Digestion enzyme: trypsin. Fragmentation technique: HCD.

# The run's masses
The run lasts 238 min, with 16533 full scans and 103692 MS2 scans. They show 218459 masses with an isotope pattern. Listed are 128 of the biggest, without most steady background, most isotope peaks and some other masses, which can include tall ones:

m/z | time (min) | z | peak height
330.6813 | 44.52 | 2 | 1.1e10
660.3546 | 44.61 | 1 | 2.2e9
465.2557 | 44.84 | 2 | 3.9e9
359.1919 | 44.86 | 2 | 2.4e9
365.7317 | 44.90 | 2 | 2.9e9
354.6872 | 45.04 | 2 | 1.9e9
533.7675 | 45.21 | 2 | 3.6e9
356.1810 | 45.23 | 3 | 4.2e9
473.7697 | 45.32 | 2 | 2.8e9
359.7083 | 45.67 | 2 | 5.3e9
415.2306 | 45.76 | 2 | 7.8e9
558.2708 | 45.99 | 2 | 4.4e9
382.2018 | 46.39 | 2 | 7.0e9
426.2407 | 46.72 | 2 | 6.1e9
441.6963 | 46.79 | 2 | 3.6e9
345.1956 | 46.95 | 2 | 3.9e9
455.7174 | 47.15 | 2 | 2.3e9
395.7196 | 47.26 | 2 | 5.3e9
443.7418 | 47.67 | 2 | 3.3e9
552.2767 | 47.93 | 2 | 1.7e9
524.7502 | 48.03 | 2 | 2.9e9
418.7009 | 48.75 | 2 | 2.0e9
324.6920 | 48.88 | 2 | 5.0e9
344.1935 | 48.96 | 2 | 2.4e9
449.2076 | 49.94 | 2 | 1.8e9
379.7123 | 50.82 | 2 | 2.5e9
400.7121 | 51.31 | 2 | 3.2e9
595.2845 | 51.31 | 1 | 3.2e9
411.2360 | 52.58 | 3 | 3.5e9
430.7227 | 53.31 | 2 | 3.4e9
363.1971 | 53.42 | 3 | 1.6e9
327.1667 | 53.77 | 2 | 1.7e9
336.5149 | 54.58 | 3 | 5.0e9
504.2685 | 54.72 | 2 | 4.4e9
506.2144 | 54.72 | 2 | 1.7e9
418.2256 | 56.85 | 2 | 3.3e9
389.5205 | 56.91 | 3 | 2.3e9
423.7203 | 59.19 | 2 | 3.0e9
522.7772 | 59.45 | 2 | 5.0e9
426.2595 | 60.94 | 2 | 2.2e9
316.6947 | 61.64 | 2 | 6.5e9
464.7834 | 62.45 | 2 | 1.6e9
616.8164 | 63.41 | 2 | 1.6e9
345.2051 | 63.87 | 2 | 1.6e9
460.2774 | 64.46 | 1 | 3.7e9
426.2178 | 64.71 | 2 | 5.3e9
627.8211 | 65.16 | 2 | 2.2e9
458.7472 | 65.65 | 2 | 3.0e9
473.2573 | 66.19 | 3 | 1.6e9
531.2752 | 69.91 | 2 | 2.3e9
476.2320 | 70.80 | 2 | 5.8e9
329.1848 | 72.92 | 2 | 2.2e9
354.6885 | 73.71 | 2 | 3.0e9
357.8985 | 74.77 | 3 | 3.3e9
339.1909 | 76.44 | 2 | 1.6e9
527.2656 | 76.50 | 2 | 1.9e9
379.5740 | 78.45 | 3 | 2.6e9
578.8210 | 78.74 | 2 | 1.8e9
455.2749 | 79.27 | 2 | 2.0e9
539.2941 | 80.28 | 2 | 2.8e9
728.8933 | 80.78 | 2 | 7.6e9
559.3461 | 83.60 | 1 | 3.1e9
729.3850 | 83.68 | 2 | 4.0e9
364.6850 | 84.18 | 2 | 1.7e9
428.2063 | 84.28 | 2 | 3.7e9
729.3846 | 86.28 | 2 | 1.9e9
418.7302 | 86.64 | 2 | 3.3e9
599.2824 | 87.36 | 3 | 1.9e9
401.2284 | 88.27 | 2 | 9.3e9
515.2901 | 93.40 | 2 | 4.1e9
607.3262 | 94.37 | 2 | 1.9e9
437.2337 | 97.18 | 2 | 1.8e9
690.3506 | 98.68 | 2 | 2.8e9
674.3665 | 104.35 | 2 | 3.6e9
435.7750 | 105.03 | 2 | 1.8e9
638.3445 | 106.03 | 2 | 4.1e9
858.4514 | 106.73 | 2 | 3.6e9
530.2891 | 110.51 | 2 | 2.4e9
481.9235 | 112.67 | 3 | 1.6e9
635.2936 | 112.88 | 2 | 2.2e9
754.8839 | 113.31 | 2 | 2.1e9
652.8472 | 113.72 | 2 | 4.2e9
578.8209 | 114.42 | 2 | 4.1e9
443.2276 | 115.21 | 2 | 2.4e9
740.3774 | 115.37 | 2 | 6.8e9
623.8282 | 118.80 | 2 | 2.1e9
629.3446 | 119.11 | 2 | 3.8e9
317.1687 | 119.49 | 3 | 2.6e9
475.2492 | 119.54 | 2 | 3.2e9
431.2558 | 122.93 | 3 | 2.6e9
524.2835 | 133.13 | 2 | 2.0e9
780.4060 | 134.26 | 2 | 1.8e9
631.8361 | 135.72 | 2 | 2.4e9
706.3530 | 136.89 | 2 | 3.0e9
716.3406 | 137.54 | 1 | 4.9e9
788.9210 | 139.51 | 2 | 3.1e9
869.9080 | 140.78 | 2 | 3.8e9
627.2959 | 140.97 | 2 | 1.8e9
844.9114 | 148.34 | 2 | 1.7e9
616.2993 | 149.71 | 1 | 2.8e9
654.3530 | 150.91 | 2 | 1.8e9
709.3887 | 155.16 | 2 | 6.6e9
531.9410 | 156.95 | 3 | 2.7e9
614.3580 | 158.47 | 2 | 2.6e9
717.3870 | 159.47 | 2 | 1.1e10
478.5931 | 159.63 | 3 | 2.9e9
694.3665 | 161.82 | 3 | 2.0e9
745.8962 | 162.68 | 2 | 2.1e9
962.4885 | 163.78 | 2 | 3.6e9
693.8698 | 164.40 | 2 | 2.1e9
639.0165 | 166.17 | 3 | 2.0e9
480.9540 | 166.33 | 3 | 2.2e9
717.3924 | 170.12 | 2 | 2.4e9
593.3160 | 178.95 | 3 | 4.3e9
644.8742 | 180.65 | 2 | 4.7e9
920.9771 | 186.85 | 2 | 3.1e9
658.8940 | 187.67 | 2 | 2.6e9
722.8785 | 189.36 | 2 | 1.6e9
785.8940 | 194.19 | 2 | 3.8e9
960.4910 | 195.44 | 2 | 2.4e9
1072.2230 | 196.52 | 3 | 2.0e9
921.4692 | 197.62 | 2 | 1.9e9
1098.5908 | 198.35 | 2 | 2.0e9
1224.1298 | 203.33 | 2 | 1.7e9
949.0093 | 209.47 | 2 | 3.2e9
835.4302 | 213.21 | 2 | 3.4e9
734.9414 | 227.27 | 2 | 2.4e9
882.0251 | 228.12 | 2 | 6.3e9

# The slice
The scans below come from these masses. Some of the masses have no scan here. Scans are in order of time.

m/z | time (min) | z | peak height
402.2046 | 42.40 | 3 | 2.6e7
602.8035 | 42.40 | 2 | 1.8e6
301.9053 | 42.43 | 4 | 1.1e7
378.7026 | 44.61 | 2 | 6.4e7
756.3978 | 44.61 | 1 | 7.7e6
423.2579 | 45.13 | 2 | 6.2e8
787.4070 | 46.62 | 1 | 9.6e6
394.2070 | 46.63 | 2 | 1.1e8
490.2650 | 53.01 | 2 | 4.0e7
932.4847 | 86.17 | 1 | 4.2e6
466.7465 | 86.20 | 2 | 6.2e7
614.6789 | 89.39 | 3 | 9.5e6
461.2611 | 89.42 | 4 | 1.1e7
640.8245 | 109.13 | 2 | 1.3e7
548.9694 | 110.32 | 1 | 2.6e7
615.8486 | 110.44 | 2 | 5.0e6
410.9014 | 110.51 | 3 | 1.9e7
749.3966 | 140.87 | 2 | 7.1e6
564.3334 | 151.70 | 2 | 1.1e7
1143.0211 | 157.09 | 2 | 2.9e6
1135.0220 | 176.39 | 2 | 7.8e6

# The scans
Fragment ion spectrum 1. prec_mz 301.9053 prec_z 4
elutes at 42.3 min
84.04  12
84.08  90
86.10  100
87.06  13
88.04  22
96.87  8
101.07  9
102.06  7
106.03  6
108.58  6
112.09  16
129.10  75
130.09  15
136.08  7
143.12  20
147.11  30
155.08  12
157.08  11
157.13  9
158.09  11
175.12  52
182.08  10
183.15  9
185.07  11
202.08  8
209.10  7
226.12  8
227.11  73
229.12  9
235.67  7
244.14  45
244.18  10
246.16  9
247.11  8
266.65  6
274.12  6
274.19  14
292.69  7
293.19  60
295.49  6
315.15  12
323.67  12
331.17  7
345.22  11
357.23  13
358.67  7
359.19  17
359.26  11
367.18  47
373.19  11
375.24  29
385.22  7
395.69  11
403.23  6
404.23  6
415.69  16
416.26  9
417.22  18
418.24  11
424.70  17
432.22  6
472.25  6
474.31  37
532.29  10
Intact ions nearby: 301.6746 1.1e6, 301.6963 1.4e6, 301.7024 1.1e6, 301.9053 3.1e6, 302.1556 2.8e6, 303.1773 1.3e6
Interpreted peaks: y1 175.12; y3 418.24; y4 532.29; y4(2+) 266.65; y5(2+) 323.67; y6(2+) 367.18; y7(2+) 424.70; y9(3+) 373.19; b2 244.14; b3 357.23; b4 472.25; y1-NH3 158.09; y5-NH3(2+) 315.15; y6-NH3(2+) 358.67; y7-H2O(2+) 415.69; b2-NH3 227.11; int RLD 385.22; Imm-K-NH3 84.08; Imm-L/I 86.10; Imm-N 87.06; Imm-D 88.04; Imm-R-NH3 112.09
Candidate: SRLDSNNDKR
How sure: firm, 99%

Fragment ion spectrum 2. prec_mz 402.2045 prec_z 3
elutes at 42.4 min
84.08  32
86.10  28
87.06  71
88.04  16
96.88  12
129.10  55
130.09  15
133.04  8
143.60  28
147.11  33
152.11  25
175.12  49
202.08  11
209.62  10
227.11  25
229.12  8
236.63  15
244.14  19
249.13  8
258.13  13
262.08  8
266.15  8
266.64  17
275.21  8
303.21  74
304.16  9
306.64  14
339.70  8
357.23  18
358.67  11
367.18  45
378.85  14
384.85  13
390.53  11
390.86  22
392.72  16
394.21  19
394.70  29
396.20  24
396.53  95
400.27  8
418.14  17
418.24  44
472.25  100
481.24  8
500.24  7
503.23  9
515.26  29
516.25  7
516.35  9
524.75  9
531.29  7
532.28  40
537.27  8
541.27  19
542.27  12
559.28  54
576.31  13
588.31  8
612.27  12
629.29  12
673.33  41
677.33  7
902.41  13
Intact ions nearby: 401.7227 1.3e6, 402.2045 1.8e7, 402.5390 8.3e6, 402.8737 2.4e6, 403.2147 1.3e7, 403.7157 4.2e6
The same neutral mass as scan 1, in a different charge state and at about the same time. Recurring here: scan 1's b2, b3, b4, y1, y3, y4, y4(2+) and y6(2+).
Interpreted peaks: y1 175.12; y2 303.21; y2(2+) 152.11; y3 418.24; y3(2+) 209.62; y4 532.28; y4(2+) 266.64; y6(2+) 367.18; y8(2+) 481.24; b2 244.14; b3 357.23; b4 472.25; b4(2+) 236.63; b5 559.28; b6 673.33; y2-NH3(2+) 143.60; y4-NH3 515.26; y4-NH3(2+) 258.13; y5-NH3 629.29; y6-NH3(2+) 358.67; b2-NH3 227.11; b5-H2O 541.27; a5 531.29; precursor-H2O(3+) 396.20; precursor-NH3(3+) 396.53; int SN 202.08; int LD 229.12; Imm-K-NH3 84.08; Imm-L/I 86.10; Imm-N 87.06; Imm-D 88.04
Candidate: SRLDSNNDKR
How sure: good, 90%

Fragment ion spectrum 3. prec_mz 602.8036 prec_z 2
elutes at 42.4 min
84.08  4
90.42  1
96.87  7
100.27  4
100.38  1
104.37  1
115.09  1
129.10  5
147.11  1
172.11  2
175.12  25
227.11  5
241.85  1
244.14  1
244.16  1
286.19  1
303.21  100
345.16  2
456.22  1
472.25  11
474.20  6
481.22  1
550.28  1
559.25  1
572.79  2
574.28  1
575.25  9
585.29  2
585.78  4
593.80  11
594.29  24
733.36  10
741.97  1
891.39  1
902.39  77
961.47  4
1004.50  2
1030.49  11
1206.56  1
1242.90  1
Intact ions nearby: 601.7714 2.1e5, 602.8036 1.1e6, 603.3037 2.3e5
Same neutral mass as scan 1, in a different charge state and at about the same time. Recurring here: scan 1's b2, b4 and y1.
Interpreted peaks: y1 175.12; y2 303.21; y6 733.36; y8 961.47; b2 244.14; b4 472.25; b8 902.39; b9 1030.49; y2-NH3 286.19; y9-H2O(2+) 550.28; b2-NH3 227.11; precursor-H2O(2+) 593.80; precursor-NH3(2+) 594.29; Imm-K-NH3 84.08
Candidate: SRLDSNNDKR
How sure: fair, 80%

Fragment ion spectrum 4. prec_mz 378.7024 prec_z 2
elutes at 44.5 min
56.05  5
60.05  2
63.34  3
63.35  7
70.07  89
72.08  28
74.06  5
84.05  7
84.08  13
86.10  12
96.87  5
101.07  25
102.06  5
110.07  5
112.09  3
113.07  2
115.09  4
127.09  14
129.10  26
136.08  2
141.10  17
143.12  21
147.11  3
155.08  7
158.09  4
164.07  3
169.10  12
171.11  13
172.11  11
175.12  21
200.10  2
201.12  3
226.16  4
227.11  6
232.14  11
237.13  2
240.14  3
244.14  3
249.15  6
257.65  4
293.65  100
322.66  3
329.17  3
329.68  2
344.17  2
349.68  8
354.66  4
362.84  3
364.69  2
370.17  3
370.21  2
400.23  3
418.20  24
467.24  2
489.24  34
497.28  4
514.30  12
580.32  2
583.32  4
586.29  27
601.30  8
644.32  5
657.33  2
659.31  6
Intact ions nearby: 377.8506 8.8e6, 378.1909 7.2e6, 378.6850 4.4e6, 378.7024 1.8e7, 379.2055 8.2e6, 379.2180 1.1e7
Interpreted peaks: y1 175.12; y2 232.14; y4 418.20; y5 489.24; y6 586.29; y6(2+) 293.65; y7 657.33; y7(2+) 329.17; b2 171.11; y1-NH3 158.09; a2 143.12; int AP-CO 141.10; int AP 169.10; int APA 240.14; Imm-P 70.07; Imm-V 72.08; Imm-E-H2O 84.05; Imm-E 102.06; Imm-R-NH3 112.09
Candidate: VAPAGEGR
How sure: good, 90%

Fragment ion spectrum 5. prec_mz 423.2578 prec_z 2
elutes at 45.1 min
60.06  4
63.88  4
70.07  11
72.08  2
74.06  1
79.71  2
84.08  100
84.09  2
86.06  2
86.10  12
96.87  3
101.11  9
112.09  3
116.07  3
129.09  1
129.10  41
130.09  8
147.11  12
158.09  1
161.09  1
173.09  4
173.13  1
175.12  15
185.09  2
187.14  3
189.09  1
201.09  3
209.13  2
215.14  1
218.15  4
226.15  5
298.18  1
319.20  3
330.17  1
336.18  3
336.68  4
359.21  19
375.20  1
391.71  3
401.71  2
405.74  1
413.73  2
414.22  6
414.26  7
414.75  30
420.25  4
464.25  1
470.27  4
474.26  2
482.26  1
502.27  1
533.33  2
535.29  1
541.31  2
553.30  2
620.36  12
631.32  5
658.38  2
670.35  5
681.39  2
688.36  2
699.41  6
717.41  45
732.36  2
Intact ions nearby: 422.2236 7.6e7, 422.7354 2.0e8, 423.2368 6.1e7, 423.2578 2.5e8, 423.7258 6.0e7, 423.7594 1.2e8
Interpreted peaks: -
Candidate: no confident match

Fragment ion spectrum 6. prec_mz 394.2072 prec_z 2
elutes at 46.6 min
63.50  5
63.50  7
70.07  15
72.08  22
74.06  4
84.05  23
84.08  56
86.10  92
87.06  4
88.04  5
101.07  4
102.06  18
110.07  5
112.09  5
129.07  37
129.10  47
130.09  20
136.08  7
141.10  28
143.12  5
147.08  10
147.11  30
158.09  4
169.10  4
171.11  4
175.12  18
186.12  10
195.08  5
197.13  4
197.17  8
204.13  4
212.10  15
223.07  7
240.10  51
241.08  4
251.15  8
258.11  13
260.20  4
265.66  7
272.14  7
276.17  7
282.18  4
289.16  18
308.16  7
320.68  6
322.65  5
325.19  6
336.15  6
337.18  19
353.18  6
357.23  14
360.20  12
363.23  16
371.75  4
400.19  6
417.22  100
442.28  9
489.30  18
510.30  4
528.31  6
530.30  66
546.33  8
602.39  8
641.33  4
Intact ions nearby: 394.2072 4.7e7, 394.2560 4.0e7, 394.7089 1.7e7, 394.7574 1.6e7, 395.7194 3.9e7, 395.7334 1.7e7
Interpreted peaks: y1 175.12; y2 289.16; y3 360.20; y4 417.22; y5 530.30; y5(2+) 265.66; b2 258.11; y1-NH3 158.09; y2-NH3 272.14; y4-NH3 400.19; y6-NH3 641.33; b2-H2O 240.10; b2-NH3 241.08; b3-H2O 353.18; a1 102.06; int GA 129.07; int LG-CO 143.12; int LG 171.11; Imm-E-H2O 84.05; Imm-L/I 86.10; Imm-N 87.06; Imm-Q 101.07; Imm-R-NH3 112.09
Candidate: EQLGANR
How sure: firm, 99%

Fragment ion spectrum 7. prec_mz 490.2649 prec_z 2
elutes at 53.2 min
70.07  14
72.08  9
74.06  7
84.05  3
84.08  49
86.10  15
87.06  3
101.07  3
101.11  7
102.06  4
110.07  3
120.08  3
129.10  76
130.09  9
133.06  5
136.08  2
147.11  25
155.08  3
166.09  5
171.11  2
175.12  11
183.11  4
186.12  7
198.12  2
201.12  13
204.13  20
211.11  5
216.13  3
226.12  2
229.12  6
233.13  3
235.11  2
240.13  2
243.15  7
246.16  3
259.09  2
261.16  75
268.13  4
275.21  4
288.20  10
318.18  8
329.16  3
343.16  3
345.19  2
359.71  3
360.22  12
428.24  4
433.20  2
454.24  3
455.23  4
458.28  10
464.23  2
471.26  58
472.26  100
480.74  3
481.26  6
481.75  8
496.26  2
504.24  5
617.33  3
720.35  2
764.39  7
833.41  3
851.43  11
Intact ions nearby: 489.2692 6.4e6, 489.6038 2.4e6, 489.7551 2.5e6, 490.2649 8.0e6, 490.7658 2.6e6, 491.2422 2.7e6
Interpreted peaks: y1 147.11; y2 261.16; y3 318.18; y4 433.20; y5 504.24; y6 617.33; y7 764.39; y8 851.43; b2 216.13; b8 833.41; y1-H2O 129.10; y1-NH3 130.09; y2-H2O 243.15; b2-H2O 198.12; b3-H2O 345.19; b4-H2O 458.28; a1 101.11; precursor-H2O(2+) 481.26; precursor-NH3(2+) 481.75; Imm-K-NH3 84.08; Imm-L/I 86.10; Imm-N 87.06; Imm-F 120.08
Candidate: KSFIADGNK
How sure: firm, 99%

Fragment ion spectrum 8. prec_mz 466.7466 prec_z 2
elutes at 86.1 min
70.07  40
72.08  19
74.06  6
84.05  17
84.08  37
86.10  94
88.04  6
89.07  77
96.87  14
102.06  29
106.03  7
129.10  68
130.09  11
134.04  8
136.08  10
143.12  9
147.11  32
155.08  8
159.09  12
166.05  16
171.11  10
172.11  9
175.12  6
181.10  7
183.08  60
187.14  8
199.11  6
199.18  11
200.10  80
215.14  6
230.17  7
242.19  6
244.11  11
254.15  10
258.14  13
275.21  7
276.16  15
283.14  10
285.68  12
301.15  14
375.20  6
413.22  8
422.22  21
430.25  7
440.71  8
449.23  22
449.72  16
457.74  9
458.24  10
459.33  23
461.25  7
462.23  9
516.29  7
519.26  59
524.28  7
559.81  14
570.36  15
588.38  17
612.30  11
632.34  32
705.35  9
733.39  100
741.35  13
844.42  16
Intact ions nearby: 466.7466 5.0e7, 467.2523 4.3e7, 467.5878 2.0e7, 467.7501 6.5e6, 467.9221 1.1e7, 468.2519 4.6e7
Interpreted peaks: y1 147.11; y2 276.16; y3 462.23; y4 519.26; y5 632.34; y6 733.39; b2 200.10; b3 301.15; y1-H2O 129.10; y1-NH3 130.09; y2-H2O 258.14; y7-NH3 844.42; y7-H2O(2+) 422.22; b2-NH3 183.08; b3-H2O 283.14; a2 172.11; precursor-H2O(2+) 457.74; int IG-CO 143.12; int IG 171.11; int TI-CO 187.14; int TI 215.14; int GW 244.11; int TIGW 458.24; Imm-T 74.06; Imm-E-H2O 84.05; Imm-K-NH3 84.08; Imm-L/I 86.10; Imm-E 102.06; Imm-W 159.09
Candidate: AQTIGWEK
How sure: firm, 99%

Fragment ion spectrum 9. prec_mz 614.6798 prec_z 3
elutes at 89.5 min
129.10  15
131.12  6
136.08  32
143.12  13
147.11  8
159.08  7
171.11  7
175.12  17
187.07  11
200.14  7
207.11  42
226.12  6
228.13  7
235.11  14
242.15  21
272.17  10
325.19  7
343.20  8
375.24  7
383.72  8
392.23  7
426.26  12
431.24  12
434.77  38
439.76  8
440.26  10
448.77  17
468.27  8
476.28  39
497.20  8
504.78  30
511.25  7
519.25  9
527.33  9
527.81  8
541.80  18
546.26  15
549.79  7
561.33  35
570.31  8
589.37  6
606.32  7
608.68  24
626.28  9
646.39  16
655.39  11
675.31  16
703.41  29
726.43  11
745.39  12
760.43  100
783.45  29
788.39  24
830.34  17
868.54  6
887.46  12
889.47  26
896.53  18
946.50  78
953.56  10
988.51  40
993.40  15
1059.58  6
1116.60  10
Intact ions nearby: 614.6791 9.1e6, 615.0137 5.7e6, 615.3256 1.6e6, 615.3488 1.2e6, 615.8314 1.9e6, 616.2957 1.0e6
Interpreted peaks: y1 175.12; y3 375.24; y4 476.28; y5 589.37; y6 646.39; y7 703.41; y8 760.43; y9 889.47; y10 946.50; y11 1059.58; y12 1116.60; b4 527.33; b5 655.39; b6 726.43; b7 783.45; b7(2+) 392.23; b8 896.53; b8(2+) 448.77; b9 953.56; b10(2+) 541.80; b11(2+) 570.31; b7-NH3(2+) 383.72; b8-H2O(2+) 439.76; b8-NH3(2+) 440.26; b9-H2O(2+) 468.27; a8 868.54; precursor-H2O(3+) 608.68; int GL-CO 143.12; int GE-CO 159.08; int GL 171.11; int GE 187.07; int GLG 228.13; int AGL 242.15
Candidate: RKLEQAGLGEGGGITTVR
How sure: firm, 99%

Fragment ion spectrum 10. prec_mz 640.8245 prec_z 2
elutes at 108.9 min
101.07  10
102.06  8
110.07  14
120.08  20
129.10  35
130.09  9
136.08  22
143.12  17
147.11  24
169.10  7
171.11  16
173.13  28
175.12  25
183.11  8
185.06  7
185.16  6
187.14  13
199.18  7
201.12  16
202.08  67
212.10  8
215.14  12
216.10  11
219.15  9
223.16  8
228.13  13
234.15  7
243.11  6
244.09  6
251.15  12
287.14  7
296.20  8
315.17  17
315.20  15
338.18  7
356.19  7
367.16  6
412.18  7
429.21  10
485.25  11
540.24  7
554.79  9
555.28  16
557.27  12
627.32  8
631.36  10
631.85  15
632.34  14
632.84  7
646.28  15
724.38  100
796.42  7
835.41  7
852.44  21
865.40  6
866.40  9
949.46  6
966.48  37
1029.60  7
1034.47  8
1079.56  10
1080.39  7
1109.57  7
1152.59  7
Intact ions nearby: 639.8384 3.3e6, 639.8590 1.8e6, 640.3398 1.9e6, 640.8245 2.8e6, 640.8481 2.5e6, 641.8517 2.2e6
Interpreted peaks: y1 175.12; y2 338.18; y3 485.25; y5 627.32; y6 724.38; y7 852.44; y8 966.48; y9 1079.56; b2 202.08; b3 315.17; b4 429.21; b5 557.27; y7-NH3 835.41; y8-NH3 949.46; b2-NH3 185.06; b4-NH3 412.18; b5-NH3 540.24; int PA 169.10; int NL 228.13; int NQ 243.11; int LNQ 356.19; Imm-Q 101.07; Imm-F 120.08; Imm-Y 136.08
Candidate: SNLNQPAAFYR
How sure: firm, 99%

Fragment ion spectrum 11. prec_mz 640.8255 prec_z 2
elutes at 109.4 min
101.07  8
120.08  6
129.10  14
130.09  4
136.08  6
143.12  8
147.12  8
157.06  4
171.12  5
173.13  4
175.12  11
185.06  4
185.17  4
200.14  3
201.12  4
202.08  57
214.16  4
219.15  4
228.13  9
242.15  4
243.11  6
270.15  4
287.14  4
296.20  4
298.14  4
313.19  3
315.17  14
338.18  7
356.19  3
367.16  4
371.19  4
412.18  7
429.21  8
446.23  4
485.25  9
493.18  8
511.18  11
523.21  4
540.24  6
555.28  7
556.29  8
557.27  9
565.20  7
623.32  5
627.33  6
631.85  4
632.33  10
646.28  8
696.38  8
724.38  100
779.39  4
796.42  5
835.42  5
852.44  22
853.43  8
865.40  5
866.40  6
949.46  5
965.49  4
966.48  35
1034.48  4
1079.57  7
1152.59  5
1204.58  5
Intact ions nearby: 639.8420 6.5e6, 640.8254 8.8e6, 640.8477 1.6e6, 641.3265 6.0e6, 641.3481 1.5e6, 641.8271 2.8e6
Same precursor as scan 10 and at about the same time. Shared peaks include that scan's y1, y2, y3, y5, y6, y7, y8 and y9.
Interpreted peaks: y1 175.12; y2 338.18; y3 485.25; y4 556.29; y5 627.33; y6 724.38; y7 852.44; y8 966.48; y9 1079.57; b2 202.08; b3 315.17; b4 429.21; b5 557.27; y7-NH3 835.42; y8-NH3 949.46; b2-NH3 185.06; b3-NH3 298.14; b4-NH3 412.18; b5-NH3 540.24; int NL-CO 200.14; int NL 228.13; int NQ 243.11; int LNQ 356.19; Imm-F 120.08; Imm-Y 136.08
Candidate: SNLNQPAAFYR
How sure: firm, 99%

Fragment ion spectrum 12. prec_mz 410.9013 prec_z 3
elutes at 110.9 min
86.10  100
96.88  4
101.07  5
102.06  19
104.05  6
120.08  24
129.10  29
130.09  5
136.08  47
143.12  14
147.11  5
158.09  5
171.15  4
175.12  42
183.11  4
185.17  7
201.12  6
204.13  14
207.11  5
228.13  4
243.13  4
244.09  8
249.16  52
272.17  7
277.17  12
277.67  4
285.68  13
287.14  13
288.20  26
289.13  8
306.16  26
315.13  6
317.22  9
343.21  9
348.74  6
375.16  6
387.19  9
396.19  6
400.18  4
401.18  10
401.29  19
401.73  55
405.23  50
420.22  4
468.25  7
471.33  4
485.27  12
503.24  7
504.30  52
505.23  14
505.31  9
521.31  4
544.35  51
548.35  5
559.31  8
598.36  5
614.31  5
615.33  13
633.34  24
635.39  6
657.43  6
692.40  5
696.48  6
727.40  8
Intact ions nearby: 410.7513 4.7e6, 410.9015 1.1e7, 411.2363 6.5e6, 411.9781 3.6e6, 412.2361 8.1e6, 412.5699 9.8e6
Interpreted peaks: y1 175.12; y2 306.16; y3 405.23; y4 504.30; y5 633.34; y9(2+) 559.31; b4 485.27; b5 598.36; b6 727.40; y1-NH3 158.09; y2-NH3 289.13; y5-H2O 615.33; b4-NH3 468.25; Imm-L/I 86.10; Imm-Q 101.07; Imm-E 102.06; Imm-M 104.05
Candidate: LKDQLEVVMR
How sure: firm, 99%

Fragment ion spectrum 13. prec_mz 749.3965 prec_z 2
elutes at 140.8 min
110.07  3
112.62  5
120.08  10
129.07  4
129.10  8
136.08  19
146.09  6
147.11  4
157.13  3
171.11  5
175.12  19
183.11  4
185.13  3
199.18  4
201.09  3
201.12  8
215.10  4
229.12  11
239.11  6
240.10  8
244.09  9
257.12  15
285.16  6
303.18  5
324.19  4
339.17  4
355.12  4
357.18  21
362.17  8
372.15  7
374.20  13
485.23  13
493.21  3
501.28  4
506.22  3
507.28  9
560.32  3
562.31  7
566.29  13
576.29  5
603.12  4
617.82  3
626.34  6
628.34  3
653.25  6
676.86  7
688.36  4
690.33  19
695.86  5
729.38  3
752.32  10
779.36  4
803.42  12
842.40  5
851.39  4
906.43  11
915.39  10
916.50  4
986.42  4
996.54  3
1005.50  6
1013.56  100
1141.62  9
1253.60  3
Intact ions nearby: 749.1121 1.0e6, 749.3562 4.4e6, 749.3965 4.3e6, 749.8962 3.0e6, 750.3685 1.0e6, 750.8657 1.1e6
Interpreted peaks: y1 175.12; y2 303.18; y4 576.29; y5 690.33; y6 803.42; y7 916.50; y8 1013.56; y8(2+) 507.28; y9 1141.62; b2 229.12; b3 357.18; b4 485.23; y8-NH3 996.54; b3-H2O 339.17; a2 201.12; int DQ 244.09; int QQ 257.12; int DQQ 372.15
Candidate: LDQQPLLNC[Carbamidomethyl]LQR
How sure: firm, 99%

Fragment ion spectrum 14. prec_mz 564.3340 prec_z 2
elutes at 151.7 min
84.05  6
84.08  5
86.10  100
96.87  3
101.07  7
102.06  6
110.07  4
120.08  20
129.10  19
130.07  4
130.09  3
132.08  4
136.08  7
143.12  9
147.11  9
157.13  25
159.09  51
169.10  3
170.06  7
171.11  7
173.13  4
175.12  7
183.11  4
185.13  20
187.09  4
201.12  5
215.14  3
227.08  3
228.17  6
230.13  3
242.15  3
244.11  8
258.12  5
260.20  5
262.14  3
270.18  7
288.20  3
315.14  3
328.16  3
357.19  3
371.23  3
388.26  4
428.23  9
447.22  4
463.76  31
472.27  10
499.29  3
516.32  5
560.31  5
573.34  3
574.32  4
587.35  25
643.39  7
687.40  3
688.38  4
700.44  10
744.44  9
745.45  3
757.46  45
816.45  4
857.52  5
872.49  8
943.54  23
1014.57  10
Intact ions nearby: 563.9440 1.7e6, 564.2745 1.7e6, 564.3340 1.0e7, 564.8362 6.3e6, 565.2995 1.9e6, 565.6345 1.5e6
Interpreted peaks: y1 175.12; y2 288.20; y4 516.32; y5 587.35; y6 700.44; y8 943.54; y8(2+) 472.27; y9 1014.57; b2 185.13; b3 242.15; b4 428.23; y4-NH3 499.29; y8-NH3(2+) 463.76; a2 157.13; int GW 244.11; int AGW 315.14; Imm-E-H2O 84.05; Imm-L/I 86.10; Imm-E 102.06; Imm-W 159.09
Candidate: LAGWLAEVLR
How sure: firm, 98%

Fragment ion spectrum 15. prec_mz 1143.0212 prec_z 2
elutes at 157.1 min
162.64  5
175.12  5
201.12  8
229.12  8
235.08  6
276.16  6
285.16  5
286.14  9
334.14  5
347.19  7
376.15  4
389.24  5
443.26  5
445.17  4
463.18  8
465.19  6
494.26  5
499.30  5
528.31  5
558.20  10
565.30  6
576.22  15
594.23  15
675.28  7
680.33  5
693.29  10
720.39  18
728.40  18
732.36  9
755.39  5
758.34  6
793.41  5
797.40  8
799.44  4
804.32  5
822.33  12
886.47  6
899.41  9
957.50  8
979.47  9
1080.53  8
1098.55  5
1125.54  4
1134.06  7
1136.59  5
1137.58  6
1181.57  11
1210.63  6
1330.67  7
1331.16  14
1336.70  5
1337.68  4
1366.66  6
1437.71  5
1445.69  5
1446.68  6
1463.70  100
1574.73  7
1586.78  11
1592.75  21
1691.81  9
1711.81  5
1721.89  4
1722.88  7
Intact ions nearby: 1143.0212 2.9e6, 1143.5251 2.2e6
Interpreted peaks: y2 276.16; y3 347.19; y4 494.26; y5 565.30; y6 680.33; y7 793.41; y9 979.47; y10 1080.53; y11 1181.57; y13 1366.66; y14 1463.70; y14(2+) 732.36; y15 1592.75; y16 1691.81; b2 229.12; b3 376.15; b4 463.18; b5 594.23; b6 693.29; b7 822.33; y14-H2O 1445.69; y14-NH3 1446.68; y15-H2O 1574.73; b4-H2O 445.17; b5-H2O 576.22; b6-H2O 675.28; b7-CH4SO 758.34; b7-H2O 804.32; a2 201.12; int M[Oxidation]S 235.08; int VM[Oxidation]S 334.14; int VM[Oxidation]SM 465.19
Candidate: EVM[Oxidation]SMVEPGQTTGELDAFAEK
How sure: firm, 98%

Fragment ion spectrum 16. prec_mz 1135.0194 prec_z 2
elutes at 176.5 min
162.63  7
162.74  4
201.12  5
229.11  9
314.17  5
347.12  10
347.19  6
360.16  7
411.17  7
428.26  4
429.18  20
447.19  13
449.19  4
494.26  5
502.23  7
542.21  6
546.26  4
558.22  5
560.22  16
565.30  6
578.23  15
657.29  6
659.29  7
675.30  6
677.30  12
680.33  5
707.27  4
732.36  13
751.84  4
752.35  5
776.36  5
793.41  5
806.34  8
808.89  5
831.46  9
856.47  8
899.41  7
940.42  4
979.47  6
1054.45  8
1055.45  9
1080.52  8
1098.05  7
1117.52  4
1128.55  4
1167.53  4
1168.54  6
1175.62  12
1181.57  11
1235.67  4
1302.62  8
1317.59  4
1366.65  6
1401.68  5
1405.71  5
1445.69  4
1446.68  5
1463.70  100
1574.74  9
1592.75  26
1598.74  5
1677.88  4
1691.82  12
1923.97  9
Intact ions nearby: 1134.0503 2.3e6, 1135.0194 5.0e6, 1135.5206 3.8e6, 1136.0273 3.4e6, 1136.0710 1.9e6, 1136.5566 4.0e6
Against scan 15, this peptide measures about 16.00 Da lighter. Shared peaks include scan 15's y9, y10, y11, y13, y14, y14(2+), y15 and y16. Moved by the same mass: that scan's b3 to 360.16, b5 to 578.23, b6 to 677.30, b7 to 806.34.
Interpreted peaks: y4 494.26; y5 565.30; y6 680.33; y7 793.41; y9 979.47; y10 1080.52; y11 1181.57; y13 1366.65; y14 1463.70; y14(2+) 732.36; y15 1592.75; y16 1691.82; b3 360.16; b4 447.19; b5 578.23; b6 677.30; b7 806.34; y14-H2O 1445.69; y14-NH3 1446.68; y15-H2O 1574.74; b4-H2O 429.18; b5-H2O 560.22; b6-H2O 659.29; int VMSM 449.19
Candidate: EVMSMVEPGQTTGELDAFAEK
How sure: firm, 99%

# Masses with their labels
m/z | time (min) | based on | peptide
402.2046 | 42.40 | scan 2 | SRLDSNNDKR
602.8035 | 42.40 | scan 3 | SRLDSNNDKR (uncertain)
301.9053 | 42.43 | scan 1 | SRLDSNNDKR
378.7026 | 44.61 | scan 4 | VAPAGEGR
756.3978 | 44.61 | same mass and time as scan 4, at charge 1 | VAPAGEGR
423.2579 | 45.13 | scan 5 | unknown
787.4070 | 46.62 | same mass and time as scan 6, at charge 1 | EQLGANR
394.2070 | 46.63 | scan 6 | EQLGANR
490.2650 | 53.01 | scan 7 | KSFIADGNK
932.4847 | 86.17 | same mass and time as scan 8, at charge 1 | AQTIGWEK
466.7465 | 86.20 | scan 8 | AQTIGWEK
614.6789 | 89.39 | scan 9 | RKLEQAGLGEGGGITTVR
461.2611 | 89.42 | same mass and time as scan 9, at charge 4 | RKLEQAGLGEGGGITTVR
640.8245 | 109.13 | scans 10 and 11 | SNLNQPAAFYR
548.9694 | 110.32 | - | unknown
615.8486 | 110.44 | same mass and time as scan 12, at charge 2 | LKDQLEVVMR
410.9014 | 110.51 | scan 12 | LKDQLEVVMR
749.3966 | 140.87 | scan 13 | LDQQPLLNC[Carbamidomethyl]LQR
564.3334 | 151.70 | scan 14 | LAGWLAEVLR
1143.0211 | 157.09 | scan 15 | EVM[Oxidation]SMVEPGQTTGELDAFAEK
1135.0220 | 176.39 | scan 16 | EVMSMVEPGQTTGELDAFAEK